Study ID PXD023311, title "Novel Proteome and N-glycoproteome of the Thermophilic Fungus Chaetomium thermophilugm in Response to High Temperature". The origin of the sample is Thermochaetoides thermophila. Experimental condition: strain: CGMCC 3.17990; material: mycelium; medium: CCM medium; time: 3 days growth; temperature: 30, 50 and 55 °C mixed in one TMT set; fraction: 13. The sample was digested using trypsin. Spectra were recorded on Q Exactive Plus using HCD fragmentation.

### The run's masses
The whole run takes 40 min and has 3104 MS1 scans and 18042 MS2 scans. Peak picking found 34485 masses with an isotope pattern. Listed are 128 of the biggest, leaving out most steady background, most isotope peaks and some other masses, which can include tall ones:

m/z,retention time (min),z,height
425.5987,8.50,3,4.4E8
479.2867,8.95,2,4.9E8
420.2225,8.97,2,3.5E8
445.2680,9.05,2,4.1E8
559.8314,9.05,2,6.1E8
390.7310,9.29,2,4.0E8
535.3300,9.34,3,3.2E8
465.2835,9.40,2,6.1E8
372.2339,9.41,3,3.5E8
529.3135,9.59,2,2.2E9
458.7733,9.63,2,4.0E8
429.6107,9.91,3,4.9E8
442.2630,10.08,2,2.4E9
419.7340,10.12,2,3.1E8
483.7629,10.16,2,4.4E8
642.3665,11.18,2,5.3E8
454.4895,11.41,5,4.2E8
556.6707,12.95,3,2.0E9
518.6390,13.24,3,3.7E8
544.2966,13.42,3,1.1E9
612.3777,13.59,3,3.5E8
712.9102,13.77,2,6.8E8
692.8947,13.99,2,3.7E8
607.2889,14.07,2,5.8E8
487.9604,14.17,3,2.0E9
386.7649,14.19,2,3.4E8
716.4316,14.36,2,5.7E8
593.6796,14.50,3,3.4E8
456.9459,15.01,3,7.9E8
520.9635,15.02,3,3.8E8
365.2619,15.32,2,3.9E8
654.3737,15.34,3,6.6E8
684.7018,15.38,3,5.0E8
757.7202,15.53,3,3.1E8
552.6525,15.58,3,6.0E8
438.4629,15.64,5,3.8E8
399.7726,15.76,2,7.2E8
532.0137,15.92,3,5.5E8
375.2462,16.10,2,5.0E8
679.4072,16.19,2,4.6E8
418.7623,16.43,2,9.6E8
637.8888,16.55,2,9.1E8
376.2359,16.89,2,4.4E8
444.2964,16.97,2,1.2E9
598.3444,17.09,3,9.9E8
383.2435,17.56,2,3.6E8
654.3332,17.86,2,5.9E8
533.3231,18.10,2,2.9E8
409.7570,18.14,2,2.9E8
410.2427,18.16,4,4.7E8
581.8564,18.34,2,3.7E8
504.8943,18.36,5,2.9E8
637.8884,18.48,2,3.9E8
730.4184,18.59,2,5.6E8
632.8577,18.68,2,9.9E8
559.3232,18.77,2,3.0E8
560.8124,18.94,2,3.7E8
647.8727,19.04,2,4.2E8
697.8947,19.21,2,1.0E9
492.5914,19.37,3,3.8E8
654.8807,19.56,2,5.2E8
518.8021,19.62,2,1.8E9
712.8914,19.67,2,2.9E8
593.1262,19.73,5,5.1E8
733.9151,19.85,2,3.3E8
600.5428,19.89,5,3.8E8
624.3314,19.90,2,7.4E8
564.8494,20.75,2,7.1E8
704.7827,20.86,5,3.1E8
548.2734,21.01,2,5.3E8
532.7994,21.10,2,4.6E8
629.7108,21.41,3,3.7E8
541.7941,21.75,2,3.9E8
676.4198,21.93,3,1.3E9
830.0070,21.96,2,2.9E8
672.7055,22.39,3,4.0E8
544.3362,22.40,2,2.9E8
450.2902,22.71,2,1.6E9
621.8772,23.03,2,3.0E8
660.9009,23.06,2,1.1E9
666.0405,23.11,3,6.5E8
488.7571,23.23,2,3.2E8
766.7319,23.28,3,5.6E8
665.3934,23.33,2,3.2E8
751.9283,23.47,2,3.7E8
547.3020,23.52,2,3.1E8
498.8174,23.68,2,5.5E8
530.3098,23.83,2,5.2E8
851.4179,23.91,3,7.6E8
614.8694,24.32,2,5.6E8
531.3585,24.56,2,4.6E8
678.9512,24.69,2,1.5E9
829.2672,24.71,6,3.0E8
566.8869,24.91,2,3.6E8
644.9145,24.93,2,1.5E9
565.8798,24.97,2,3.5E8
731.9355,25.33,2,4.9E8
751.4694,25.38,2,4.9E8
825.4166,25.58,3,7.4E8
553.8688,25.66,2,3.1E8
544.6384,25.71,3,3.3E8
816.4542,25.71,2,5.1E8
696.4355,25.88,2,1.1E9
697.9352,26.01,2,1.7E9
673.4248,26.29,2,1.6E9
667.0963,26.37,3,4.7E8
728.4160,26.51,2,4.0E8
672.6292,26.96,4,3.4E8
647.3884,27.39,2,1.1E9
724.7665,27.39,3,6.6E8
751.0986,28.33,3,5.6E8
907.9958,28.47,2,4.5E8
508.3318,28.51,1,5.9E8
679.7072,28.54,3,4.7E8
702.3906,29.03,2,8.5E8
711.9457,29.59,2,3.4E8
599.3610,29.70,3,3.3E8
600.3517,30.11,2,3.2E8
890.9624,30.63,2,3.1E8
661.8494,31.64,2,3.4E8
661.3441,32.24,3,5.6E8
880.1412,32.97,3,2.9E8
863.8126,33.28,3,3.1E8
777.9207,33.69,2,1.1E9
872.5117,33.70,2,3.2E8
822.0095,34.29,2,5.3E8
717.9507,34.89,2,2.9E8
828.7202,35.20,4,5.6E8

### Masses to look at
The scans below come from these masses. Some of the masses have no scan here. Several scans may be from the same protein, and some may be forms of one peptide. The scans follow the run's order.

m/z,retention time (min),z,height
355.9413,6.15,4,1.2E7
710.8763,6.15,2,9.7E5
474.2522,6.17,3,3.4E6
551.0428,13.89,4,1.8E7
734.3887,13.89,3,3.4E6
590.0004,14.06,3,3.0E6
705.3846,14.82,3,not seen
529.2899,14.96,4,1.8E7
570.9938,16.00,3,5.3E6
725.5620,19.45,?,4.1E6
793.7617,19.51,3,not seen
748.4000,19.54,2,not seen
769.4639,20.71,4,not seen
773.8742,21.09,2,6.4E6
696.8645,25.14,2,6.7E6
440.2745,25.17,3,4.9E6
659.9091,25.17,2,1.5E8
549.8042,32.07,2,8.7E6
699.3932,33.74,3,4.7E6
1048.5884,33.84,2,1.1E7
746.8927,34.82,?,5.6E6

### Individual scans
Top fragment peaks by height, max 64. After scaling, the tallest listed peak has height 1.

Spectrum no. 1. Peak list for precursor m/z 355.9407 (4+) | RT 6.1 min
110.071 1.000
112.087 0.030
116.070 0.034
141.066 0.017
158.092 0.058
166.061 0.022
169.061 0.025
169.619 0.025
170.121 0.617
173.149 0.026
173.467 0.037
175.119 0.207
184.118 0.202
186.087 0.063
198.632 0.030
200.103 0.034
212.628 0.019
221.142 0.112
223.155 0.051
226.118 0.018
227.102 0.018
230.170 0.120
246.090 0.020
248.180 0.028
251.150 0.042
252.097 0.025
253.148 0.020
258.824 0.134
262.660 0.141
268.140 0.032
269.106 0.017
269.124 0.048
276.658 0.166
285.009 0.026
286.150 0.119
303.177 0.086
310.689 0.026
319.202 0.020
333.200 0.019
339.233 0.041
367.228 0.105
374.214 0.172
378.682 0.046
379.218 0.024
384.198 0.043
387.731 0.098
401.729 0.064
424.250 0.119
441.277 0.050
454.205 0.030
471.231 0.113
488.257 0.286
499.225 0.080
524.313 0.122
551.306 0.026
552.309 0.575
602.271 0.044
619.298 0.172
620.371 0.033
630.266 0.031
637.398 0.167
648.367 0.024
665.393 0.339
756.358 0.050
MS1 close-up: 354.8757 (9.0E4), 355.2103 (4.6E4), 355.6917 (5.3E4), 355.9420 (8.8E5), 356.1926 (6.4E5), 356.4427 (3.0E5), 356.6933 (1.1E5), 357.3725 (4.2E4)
Proposed peptides:
1. [TMT6plex]-HGQLHMNAQR | 99%
Fragment ions:
110.07 → Imm-H
112.09 → Imm-R-NH3
158.09 → y1-NH3
175.12 → y1
184.12 → b1++
186.09 → int(GQ)
200.10 → int(AQ)
212.63 → b2++
223.16 → int(LH-CO)
230.17 → tag ion
246.09 → int(MN)
251.15 → int(LH)
269.11 → int(HM)
276.66 → b3++
286.15 → y2-NH3
303.18 → y2
333.20 → b4++
339.23 → a1
367.23 → b1
374.21 → y3
378.68 → y6++
401.73 → b5++
424.25 → b2
471.23 → y4-NH3
488.26 → y4
524.31 → a3
552.31 → b3
602.27 → y5-NH3
619.30 → y5
637.40 → a4
648.37 → b4-NH3
665.39 → b4
756.36 → y6

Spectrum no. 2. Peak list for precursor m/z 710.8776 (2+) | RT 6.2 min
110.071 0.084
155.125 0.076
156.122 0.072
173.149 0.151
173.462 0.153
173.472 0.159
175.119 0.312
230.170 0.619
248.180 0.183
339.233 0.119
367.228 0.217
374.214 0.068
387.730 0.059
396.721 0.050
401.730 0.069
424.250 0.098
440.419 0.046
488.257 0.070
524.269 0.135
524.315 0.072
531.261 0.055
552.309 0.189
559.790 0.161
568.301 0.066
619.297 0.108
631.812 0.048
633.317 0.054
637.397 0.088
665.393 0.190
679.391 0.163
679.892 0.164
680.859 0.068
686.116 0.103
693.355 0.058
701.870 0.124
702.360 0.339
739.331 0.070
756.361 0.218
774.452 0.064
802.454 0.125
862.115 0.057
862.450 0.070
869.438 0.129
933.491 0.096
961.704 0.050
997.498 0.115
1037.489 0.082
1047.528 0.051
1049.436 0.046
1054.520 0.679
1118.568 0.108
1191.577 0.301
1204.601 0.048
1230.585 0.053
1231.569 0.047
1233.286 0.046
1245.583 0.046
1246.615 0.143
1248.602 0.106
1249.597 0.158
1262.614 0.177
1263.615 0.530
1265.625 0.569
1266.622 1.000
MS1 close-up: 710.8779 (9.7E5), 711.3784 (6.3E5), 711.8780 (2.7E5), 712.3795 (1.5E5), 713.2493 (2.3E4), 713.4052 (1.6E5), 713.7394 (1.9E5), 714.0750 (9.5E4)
Same neutral mass as scan 1, in a different charge state and at about the same time. The peaks in common include scan 1's b3, b4, b5++, y1, y3, y4, y5 and y6.
Proposed peptides:
1. [TMT6plex]-HGQLHMNAQR | 90%
Fragment ions:
110.07 → Imm-H
175.12 → y1
230.17 → tag ion
339.23 → a1
367.23 → b1
374.21 → y3
401.73 → b5++
424.25 → b2
488.26 → y4
524.27 → b7++
524.32 → a3
552.31 → b3
559.79 → b8++
619.30 → y5
637.40 → a4
665.39 → b4
701.87 → precursor-H2O++
702.36 → precursor-NH3++
739.33 → y6-NH3
756.36 → y6
774.45 → a5
802.45 → b5
869.44 → y7
933.49 → b6
997.50 → y8
1037.49 → y9-NH3
1047.53 → b7
1054.52 → y9
1118.57 → b8

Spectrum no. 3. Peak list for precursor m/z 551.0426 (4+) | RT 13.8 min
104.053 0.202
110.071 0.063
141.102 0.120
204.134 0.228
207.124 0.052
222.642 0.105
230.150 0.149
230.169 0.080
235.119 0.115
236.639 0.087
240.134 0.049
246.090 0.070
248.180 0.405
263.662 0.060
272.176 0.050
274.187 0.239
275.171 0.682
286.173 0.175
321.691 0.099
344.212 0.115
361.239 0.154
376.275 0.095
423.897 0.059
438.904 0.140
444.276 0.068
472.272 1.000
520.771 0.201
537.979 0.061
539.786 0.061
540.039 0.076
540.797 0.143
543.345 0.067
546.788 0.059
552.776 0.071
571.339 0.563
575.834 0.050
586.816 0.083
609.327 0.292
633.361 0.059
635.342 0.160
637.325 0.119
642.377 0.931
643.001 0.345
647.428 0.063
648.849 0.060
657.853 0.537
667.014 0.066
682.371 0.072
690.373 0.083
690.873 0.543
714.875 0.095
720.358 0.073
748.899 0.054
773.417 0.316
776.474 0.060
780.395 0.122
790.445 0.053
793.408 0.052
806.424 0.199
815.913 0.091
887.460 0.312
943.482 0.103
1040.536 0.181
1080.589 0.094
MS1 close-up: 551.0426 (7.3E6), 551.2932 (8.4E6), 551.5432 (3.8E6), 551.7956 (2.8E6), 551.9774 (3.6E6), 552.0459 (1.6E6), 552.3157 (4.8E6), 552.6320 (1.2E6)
Proposed peptides:
1. [TMT6plex]-NQVAMNPHNTVFD[Carbamidomethyl]AK[TMT6plex] | 50%
2. [TMT6plex]-NQVAMNPH[Carbamidomethyl]NTVFDAK[TMT6plex] | 20%
The site of the modification is ambiguous.
Fragment ions (first sequence):
104.05 → Imm-M
110.07 → Imm-H
207.12 → int(PH-CO)
230.17 → tag ion
235.12 → int(PH)
246.09 → int(MN)
344.21 → b1
376.28 → y1
438.90 → y9+++
444.28 → a2
472.27 → b2
540.80 → y7++
543.35 → a3
546.79 → precursor-NH3++++
552.78 → b8-NH3++
571.34 → b3
609.33 → y8++
642.38 → b4
648.85 → y9-H2O++
657.85 → y9++
714.88 → y10++
773.42 → b5
780.40 → y11++
815.91 → y12++
887.46 → b6
1080.59 → y7

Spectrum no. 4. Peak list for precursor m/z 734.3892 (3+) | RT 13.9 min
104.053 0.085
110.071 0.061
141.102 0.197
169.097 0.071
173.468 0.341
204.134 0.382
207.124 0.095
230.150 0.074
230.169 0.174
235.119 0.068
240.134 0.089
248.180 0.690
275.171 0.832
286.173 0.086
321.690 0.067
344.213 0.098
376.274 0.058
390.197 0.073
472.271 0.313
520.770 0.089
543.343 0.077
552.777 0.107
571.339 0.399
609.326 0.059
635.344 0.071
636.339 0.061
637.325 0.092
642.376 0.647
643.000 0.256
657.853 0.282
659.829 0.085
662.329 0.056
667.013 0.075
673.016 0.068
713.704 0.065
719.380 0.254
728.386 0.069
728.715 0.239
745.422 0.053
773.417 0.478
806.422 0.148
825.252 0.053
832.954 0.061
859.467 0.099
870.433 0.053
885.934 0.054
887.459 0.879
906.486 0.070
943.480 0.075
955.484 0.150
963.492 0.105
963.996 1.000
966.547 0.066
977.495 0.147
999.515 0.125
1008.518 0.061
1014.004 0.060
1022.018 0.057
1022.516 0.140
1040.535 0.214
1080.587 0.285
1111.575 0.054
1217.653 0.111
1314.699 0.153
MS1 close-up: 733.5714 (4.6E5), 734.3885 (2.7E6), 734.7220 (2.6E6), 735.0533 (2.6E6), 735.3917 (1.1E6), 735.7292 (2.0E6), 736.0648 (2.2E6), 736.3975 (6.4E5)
Proposed peptides:
1. [TMT6plex]-NQVAMNPHNTVFD[Carbamidomethyl]AK[TMT6plex] | 70%
Fragment ions:
104.05 → Imm-M
110.07 → Imm-H
230.17 → tag ion
344.21 → b1
376.27 → y1
472.27 → b2
543.34 → a3
552.78 → b8-NH3++
571.34 → b3
609.33 → y8++
642.38 → b4
657.85 → y9++
659.83 → b10-H2O++
728.39 → precursor-H2O+++
728.72 → precursor-NH3+++
745.42 → a5
773.42 → b5
859.47 → a6
870.43 → b6-NH3
887.46 → b6
966.55 → y6
1080.59 → y7
1217.65 → y8
1314.70 → y9

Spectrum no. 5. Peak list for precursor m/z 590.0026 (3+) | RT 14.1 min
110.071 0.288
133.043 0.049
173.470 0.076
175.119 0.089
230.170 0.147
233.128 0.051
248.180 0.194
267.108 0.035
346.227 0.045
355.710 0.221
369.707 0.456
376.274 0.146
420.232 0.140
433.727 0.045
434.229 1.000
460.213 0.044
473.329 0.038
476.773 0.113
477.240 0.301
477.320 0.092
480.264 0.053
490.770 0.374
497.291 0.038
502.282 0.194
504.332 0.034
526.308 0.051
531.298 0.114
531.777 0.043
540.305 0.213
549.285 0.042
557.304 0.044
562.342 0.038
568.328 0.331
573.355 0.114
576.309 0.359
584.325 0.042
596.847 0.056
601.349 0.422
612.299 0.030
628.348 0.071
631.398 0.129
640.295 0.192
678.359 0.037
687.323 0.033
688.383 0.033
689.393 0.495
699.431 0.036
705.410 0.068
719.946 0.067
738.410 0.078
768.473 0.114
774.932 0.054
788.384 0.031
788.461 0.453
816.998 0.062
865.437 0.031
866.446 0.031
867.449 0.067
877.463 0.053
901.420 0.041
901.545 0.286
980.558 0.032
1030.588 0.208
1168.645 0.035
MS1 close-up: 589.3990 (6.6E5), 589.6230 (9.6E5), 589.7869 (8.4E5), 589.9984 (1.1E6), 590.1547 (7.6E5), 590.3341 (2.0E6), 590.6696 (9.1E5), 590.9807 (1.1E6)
Proposed peptides: no confident match

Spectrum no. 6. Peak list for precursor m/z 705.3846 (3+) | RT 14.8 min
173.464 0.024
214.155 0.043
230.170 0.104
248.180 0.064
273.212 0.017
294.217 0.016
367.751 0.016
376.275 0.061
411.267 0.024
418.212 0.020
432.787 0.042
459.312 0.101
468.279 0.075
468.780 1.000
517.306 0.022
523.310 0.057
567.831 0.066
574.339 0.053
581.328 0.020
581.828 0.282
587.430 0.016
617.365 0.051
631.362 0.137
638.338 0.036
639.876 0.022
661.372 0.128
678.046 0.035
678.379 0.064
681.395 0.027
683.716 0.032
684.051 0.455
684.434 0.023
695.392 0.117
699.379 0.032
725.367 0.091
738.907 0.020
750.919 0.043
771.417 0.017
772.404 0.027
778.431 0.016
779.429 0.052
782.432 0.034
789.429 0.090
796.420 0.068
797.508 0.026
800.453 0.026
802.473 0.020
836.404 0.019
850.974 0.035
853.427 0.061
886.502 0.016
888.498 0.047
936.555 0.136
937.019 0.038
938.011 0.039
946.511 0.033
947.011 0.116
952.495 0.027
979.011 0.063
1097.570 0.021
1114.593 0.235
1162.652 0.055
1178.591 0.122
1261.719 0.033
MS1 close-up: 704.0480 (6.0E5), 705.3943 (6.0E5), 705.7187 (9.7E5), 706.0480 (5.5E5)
Proposed peptides:
1. [TMT6plex]-K[TMT6plex]FSDPEVQSDM[Oxidation]K[TMT6plex] | 99%
Fragment ions:
230.17 → tag ion
294.22 → b1++
367.75 → b2++
376.28 → y1
411.27 → b3++
418.21 → y5-H2O++
459.31 → y2-CH4SO
468.78 → b4++
517.31 → b5++
523.31 → y2
574.34 → y3-CH4SO
581.83 → b6++
587.43 → b1
631.36 → b7++
638.34 → y3
661.37 → y4-CH4SO
684.05 → precursor-CH4SO+++
695.39 → b8++
699.38 → precursor-H2O+++
725.37 → y4
738.91 → b9++
789.43 → y5-CH4SO
796.42 → b10++
836.40 → y5-NH3
853.43 → y5
888.50 → y6-CH4SO
936.56 → b4
952.50 → y6
1114.59 → y8-CH4SO
1162.65 → b6
1178.59 → y8
1261.72 → b7

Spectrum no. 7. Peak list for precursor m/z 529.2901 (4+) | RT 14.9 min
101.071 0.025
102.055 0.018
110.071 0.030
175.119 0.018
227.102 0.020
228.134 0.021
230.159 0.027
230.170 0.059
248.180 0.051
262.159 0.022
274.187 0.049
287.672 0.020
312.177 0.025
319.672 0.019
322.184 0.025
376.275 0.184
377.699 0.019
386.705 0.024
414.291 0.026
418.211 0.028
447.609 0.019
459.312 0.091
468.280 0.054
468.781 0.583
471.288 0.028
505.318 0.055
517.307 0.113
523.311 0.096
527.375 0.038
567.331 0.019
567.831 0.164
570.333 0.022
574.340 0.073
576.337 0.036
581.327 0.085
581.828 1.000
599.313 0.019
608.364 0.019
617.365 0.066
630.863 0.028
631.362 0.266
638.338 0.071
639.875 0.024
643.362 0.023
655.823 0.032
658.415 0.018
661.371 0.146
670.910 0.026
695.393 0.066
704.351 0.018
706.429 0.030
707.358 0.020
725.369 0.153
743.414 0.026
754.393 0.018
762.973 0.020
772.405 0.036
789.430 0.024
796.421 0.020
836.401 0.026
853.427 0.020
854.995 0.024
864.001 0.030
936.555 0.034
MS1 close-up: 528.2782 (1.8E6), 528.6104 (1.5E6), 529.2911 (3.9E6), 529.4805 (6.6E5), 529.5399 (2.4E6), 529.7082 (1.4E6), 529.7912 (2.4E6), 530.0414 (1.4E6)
The same neutral mass as scan 6, at another charge and at about the same time. Shared peaks include that scan's b7++, b8++, b10++, y1, y2, y3, y4 and y5.
Proposed peptides:
1. [TMT6plex]-K[TMT6plex]FSDPEVQSDM[Oxidation]K[TMT6plex] | 99%
Fragment ions:
101.07 → Imm-Q
102.06 → Imm-E
227.10 → int(PE)
228.13 → int(VQ)
230.16 → y2-CH4SO++
230.17 → tag ion
262.16 → y2++
287.67 → y3-CH4SO++
319.67 → y3++
376.28 → y1
418.21 → y5-H2O++
459.31 → y2-CH4SO
468.78 → b4++
517.31 → b5++
523.31 → y2
574.34 → y3-CH4SO
581.83 → b6++
631.36 → b7++
638.34 → y3
661.37 → y4-CH4SO
695.39 → b8++
707.36 → y4-H2O
725.37 → y4
789.43 → y5-CH4SO
796.42 → b10++
836.40 → y5-NH3
853.43 → y5
936.56 → b4

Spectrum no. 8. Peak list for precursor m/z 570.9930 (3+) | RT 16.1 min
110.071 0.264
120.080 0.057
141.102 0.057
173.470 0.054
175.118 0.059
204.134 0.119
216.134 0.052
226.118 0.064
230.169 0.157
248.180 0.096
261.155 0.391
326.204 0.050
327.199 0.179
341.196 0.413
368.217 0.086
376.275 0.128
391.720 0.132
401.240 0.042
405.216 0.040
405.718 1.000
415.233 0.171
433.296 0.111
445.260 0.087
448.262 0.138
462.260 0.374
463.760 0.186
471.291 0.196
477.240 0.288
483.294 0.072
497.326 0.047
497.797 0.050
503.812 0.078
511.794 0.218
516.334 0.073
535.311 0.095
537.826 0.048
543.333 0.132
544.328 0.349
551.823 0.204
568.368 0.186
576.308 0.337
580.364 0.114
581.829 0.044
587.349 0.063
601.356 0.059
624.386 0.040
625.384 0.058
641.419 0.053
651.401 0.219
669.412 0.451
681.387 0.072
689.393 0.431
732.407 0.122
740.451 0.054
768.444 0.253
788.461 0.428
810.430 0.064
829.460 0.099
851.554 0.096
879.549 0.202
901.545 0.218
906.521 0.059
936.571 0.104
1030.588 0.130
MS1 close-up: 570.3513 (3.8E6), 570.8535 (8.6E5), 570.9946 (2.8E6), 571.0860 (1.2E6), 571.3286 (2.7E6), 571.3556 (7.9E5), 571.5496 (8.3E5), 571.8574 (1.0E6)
Proposed peptides:
1. [TMT6plex]-SQVHEIVLVGGSTR | 99%
Fragment ions:
110.07 → Imm-H
175.12 → y1
230.17 → tag ion
327.20 → int(LVGG)
341.20 → b4++
405.72 → b5++
445.26 → b2
462.26 → b6++
477.24 → y5
511.79 → b7++
516.33 → a3
544.33 → b3
576.31 → y6
681.39 → b4
689.39 → y7
788.46 → y8
810.43 → b5
901.55 → y9
1030.59 → y10

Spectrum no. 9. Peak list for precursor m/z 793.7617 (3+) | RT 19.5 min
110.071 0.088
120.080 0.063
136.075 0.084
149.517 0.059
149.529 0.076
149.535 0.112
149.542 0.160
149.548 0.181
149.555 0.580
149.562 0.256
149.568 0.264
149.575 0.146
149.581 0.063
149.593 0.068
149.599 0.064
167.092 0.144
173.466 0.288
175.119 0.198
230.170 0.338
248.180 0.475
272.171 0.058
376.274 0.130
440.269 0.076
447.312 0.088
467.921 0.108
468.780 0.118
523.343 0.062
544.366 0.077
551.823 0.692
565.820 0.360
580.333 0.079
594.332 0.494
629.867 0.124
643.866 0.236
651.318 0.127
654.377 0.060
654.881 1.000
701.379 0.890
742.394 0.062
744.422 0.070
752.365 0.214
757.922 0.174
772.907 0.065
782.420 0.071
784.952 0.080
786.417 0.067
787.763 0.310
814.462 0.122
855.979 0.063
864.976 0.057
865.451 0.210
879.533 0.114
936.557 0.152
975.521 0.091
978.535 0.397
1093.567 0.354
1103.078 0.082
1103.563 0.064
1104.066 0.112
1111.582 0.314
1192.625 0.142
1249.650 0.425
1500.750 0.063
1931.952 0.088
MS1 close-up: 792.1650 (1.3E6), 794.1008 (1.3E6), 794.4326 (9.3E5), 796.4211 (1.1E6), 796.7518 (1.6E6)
Proposed peptides:
1. [TMT6plex]-K[TMT6plex]YEGH[Carbamidomethyl]GVDILTFNQSR | 90%
Fragment ions:
110.07 → Imm-H
120.08 → Imm-F
136.08 → Imm-Y
175.12 → y1
230.17 → tag ion
440.27 → b3++
468.78 → b4++
565.82 → b5++
594.33 → b6++
643.87 → b7++
651.32 → y5
701.38 → b8++
752.37 → y6
757.92 → b9++
787.76 → precursor-H2O+++
814.46 → b10++
855.98 → b11-H2O++
865.45 → y7
879.53 → b3
936.56 → b4
978.54 → y8
1093.57 → y9
1103.08 → b15++
1192.63 → y10
1249.65 → y11
1500.75 → y13

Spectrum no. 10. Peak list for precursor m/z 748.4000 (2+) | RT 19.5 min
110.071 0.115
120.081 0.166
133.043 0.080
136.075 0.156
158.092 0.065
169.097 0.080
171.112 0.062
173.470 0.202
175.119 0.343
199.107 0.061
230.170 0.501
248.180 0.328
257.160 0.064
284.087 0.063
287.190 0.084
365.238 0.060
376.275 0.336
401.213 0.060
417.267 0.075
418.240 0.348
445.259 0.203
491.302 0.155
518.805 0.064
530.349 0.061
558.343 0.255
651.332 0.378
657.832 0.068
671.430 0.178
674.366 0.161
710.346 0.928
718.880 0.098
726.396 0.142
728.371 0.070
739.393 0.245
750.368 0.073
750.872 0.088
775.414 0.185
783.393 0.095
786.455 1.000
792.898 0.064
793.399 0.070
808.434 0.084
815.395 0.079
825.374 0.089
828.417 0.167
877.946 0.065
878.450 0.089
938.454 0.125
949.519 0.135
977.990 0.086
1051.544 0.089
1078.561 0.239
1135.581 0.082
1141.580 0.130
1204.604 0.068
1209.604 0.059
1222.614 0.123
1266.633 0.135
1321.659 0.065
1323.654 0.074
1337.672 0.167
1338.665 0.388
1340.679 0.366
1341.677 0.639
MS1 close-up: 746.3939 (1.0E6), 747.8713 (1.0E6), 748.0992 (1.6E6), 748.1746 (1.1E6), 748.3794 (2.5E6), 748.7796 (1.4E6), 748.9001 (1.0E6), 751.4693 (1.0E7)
Proposed peptides:
1. [TMT6plex]-GGTIIDYEGSVR | 99%
Fragment ions:
136.08 → Imm-Y
158.09 → y1-NH3
175.12 → y1
230.17 → tag ion
257.16 → y2-NH3
287.19 → b1
401.21 → y4-NH3
417.27 → a3
418.24 → y4
445.26 → b3
530.35 → a4
558.34 → b4
671.43 → b5
710.35 → y6
739.39 → precursor-H2O++
786.46 → b6
825.37 → y7
938.45 → y8
949.52 → b7
1051.54 → y9
1078.56 → b8
1135.58 → b9
1204.60 → b10-H2O
1209.60 → y11
1222.61 → b10

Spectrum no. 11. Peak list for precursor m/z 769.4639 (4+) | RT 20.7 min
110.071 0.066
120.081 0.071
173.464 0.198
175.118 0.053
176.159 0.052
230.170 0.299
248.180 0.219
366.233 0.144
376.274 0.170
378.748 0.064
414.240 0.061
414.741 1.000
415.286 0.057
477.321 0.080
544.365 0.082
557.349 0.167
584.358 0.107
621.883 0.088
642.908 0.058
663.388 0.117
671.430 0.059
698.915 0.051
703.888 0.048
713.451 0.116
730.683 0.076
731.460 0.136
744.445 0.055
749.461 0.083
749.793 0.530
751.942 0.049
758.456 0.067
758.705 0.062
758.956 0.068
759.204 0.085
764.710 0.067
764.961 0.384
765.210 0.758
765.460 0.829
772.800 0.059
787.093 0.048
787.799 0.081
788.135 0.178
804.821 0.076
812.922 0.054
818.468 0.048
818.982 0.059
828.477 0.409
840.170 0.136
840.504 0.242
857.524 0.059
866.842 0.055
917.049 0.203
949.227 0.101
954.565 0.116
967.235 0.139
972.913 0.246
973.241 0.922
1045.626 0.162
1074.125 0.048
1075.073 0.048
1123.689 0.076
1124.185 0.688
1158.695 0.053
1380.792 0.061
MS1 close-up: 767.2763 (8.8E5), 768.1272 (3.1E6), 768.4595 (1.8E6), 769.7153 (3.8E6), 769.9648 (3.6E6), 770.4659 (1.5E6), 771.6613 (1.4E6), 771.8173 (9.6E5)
Proposed peptides:
1. [TMT6plex]-VIDRN[Deamidated]GK[TMT6plex]PVIQVEFK[TMT6plex]GETK[TMT6plex] | 99%
Fragment ions:
120.08 → Imm-F
230.17 → tag ion
376.27 → y1
414.74 → b5++
415.29 → int(GK[TMT6plex])
477.32 → y2
557.35 → b3
584.36 → y6++
621.88 → b7++
663.39 → y4
713.45 → b4
749.79 → y14+++
764.96 → precursor-H2O++++
765.21 → precursor-NH3++++
765.46 → precursor-NH3++++ 13C
788.14 → y15+++
804.82 → b15+++
818.98 → y10++
828.48 → b5
840.17 → y16+++
840.50 → b11++
866.84 → b17+++
917.05 → y12++
954.57 → b13++
1124.19 → y14++

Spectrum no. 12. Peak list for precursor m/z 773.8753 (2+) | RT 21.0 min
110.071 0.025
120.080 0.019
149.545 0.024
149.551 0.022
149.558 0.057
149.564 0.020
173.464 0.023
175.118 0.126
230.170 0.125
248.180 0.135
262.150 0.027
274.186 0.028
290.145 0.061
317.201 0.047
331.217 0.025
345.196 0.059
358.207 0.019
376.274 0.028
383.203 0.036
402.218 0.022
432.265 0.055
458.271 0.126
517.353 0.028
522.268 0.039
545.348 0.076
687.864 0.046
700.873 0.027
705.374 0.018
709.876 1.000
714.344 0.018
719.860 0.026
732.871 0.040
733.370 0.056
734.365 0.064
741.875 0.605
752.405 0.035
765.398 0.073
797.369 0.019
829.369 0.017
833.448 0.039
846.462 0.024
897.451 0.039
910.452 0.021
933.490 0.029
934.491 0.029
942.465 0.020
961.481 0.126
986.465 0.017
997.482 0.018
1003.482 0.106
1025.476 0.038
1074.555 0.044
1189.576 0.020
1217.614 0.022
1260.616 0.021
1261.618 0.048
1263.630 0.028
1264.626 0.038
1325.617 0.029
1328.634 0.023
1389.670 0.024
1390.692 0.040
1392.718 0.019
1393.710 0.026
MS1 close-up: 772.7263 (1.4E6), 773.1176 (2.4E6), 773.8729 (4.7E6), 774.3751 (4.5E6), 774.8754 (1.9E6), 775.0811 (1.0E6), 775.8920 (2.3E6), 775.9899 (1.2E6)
Proposed peptides:
1. [TMT6plex]-DGM[Oxidation]TFLDM[Oxidation]TVR | 90%
Fragment ions:
120.08 → Imm-F
175.12 → y1
230.17 → tag ion
274.19 → y2
317.20 → a1
345.20 → b1
358.21 → y3-NH3
402.22 → b2
458.27 → y4-CH4SO
522.27 → y4
733.37 → b5-CH4SO
741.88 → precursor-CH4SO++
797.37 → b5
833.45 → y7-CH4SO
897.45 → y7
910.45 → b6
934.49 → y8-CH4SO
961.48 → b7-CH4SO
997.48 → a7
1025.48 → b7

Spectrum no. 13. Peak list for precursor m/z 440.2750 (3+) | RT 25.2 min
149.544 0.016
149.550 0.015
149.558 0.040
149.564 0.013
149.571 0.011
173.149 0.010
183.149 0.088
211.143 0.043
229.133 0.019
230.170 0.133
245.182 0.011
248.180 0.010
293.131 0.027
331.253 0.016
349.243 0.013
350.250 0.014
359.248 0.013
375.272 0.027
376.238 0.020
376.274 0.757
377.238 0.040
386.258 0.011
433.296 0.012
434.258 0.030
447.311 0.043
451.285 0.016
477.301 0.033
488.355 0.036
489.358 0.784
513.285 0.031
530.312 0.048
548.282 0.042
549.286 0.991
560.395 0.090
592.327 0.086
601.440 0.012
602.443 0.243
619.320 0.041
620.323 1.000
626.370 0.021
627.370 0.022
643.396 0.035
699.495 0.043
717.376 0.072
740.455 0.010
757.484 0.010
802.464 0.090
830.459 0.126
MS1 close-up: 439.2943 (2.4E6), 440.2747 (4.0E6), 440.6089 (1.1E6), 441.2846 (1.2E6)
Proposed peptides:
1. [TMT6plex]-FGDAPLIK[TMT6plex] | 99%
Fragment ions:
183.15 → int(PL-CO)
211.14 → int(PL)
230.17 → tag ion
245.18 → y2++
349.24 → a1
350.25 → y4++
359.25 → y1-NH3
376.27 → y1
377.24 → b1
434.26 → b2
489.36 → y2
549.29 → b3
592.33 → a4
602.44 → y3
620.32 → b4
699.50 → y4
717.38 → b5
802.46 → a6
830.46 → b6

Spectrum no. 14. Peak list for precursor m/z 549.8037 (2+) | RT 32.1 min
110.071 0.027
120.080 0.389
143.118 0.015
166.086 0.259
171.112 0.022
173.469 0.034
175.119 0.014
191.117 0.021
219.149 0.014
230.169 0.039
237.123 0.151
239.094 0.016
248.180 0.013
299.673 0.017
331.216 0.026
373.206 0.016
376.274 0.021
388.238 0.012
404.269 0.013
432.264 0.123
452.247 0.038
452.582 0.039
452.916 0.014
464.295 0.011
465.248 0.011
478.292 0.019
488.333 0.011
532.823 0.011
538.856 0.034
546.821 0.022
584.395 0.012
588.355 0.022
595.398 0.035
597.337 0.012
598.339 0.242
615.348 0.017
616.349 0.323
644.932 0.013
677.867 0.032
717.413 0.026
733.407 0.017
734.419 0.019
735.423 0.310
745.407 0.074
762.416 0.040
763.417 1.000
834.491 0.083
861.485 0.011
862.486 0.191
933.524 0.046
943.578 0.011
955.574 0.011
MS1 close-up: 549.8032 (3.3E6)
Proposed peptides:
1. [TMT6plex]-TTPSFVAF | 99%
Fragment ions:
120.08 → Imm-F
143.12 → int(VA-CO)
166.09 → y1
171.11 → int(VA)
230.17 → tag ion
237.12 → y2
331.22 → b1
404.27 → a2
432.26 → b2
465.25 → y4-H2O
588.36 → a4
598.34 → b4-H2O
616.35 → b4
735.42 → a5
745.41 → b5-H2O
763.42 → b5
834.49 → a6
862.49 → b6
933.52 → b7

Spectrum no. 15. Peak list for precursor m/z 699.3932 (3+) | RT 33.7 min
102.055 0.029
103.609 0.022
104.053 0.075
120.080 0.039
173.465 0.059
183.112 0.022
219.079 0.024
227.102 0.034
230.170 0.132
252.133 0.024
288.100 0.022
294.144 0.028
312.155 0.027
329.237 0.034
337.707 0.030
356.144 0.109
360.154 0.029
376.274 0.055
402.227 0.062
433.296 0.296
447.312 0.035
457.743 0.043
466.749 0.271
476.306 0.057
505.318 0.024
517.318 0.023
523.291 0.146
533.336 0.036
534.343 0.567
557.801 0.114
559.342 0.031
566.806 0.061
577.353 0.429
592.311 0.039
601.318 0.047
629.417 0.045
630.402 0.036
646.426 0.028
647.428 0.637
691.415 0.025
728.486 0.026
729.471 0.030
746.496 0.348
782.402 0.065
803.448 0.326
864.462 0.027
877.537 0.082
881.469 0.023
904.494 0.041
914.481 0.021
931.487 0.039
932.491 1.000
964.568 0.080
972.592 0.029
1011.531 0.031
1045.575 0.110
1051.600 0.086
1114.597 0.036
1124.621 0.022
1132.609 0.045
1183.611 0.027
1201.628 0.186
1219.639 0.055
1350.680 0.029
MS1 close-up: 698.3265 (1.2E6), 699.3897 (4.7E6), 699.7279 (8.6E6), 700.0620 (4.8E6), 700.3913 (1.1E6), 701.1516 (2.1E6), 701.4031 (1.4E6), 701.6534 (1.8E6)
Proposed peptides: unidentified

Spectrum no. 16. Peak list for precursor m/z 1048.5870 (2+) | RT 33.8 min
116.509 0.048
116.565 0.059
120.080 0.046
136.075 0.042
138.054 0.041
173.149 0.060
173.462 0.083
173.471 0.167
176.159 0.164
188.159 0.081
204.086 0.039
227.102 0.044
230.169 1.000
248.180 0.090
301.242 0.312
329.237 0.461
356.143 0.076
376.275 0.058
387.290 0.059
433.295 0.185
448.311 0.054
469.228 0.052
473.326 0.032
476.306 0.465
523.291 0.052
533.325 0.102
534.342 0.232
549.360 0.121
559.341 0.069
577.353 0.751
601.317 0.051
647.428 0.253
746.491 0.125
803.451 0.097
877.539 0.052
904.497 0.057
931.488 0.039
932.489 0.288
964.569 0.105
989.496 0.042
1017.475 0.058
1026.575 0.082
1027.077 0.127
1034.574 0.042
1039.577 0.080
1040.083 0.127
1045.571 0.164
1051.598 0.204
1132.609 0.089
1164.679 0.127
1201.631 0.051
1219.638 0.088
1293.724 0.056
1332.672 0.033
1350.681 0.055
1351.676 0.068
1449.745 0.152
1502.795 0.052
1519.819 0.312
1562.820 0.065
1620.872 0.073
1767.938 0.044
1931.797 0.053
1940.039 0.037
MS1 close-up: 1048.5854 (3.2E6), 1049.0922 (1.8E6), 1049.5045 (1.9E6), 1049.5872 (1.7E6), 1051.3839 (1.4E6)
Proposed peptides: no reliable match

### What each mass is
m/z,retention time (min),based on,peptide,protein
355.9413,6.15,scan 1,[TMT6plex]-HGQLHMNAQR,UTP--glucose-1-phosphate uridylyltransferase (G0SBJ0)
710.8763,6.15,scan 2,[TMT6plex]-HGQLHMNAQR,UTP--glucose-1-phosphate uridylyltransferase (G0SBJ0)
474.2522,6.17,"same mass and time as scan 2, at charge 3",[TMT6plex]-HGQLHMNAQR,UTP--glucose-1-phosphate uridylyltransferase (G0SBJ0)
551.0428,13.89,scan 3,[TMT6plex]-NQVAMNPHNTVFD[Carbamidomethyl]AK[TMT6plex] (uncertain),"Heat shock protein 70-like protein (G0RYP6), if the peptide is right"
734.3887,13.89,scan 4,[TMT6plex]-NQVAMNPHNTVFD[Carbamidomethyl]AK[TMT6plex] (uncertain),"Heat shock protein 70-like protein (G0RYP6), if the peptide is right"
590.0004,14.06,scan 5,unknown,-
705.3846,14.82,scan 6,[TMT6plex]-K[TMT6plex]FSDPEVQSDM[Oxidation]K[TMT6plex],Heat shock protein 70-like protein (G0RYP6)
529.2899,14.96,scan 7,[TMT6plex]-K[TMT6plex]FSDPEVQSDM[Oxidation]K[TMT6plex],Heat shock protein 70-like protein (G0RYP6)
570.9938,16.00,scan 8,[TMT6plex]-SQVHEIVLVGGSTR,Heat shock protein 70-like protein (G0RYP6)
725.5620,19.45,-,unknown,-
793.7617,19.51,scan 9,[TMT6plex]-K[TMT6plex]YEGH[Carbamidomethyl]GVDILTFNQSR,UTP--glucose-1-phosphate uridylyltransferase (G0SBJ0)
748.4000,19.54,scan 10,[TMT6plex]-GGTIIDYEGSVR,UTP--glucose-1-phosphate uridylyltransferase (G0SBJ0)
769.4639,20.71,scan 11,[TMT6plex]-VIDRN[Deamidated]GK[TMT6plex]PVIQVEFK[TMT6plex]GETK[TMT6plex],Heat shock protein 70-like protein (G0RYP6)
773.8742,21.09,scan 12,[TMT6plex]-DGM[Oxidation]TFLDM[Oxidation]TVR,UTP--glucose-1-phosphate uridylyltransferase (G0SBJ0)
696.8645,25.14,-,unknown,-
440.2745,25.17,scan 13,[TMT6plex]-FGDAPLIK[TMT6plex],UTP--glucose-1-phosphate uridylyltransferase (G0SBJ0)
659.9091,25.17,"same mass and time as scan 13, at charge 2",[TMT6plex]-FGDAPLIK[TMT6plex],UTP--glucose-1-phosphate uridylyltransferase (G0SBJ0)
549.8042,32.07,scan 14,[TMT6plex]-TTPSFVAF,Heat shock protein 70-like protein (G0RYP6)
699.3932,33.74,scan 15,unknown,-
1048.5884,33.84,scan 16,unknown,-
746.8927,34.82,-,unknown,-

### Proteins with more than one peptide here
- Scans 1, 2, 9, 10, 12 and 13: 5 peptides of UTP--glucose-1-phosphate uridylyltransferase (CTHT_0053750, G0SBJ0, Chaetomium thermophilum). These scans cover residues 230-240, 273-288, 381-392 and 508-525 of its 602 residues.
- Scans 6, 7, 8, 11 and 14: 4 peptides of Heat shock protein 70-like protein (CTHT_0007430, G0RYP6, Chaetomium thermophilum). These scans cover residues 35-42, 75-86, 92-110 and 327-340 of its 649 residues. Scans 3 and 4 may belong here too.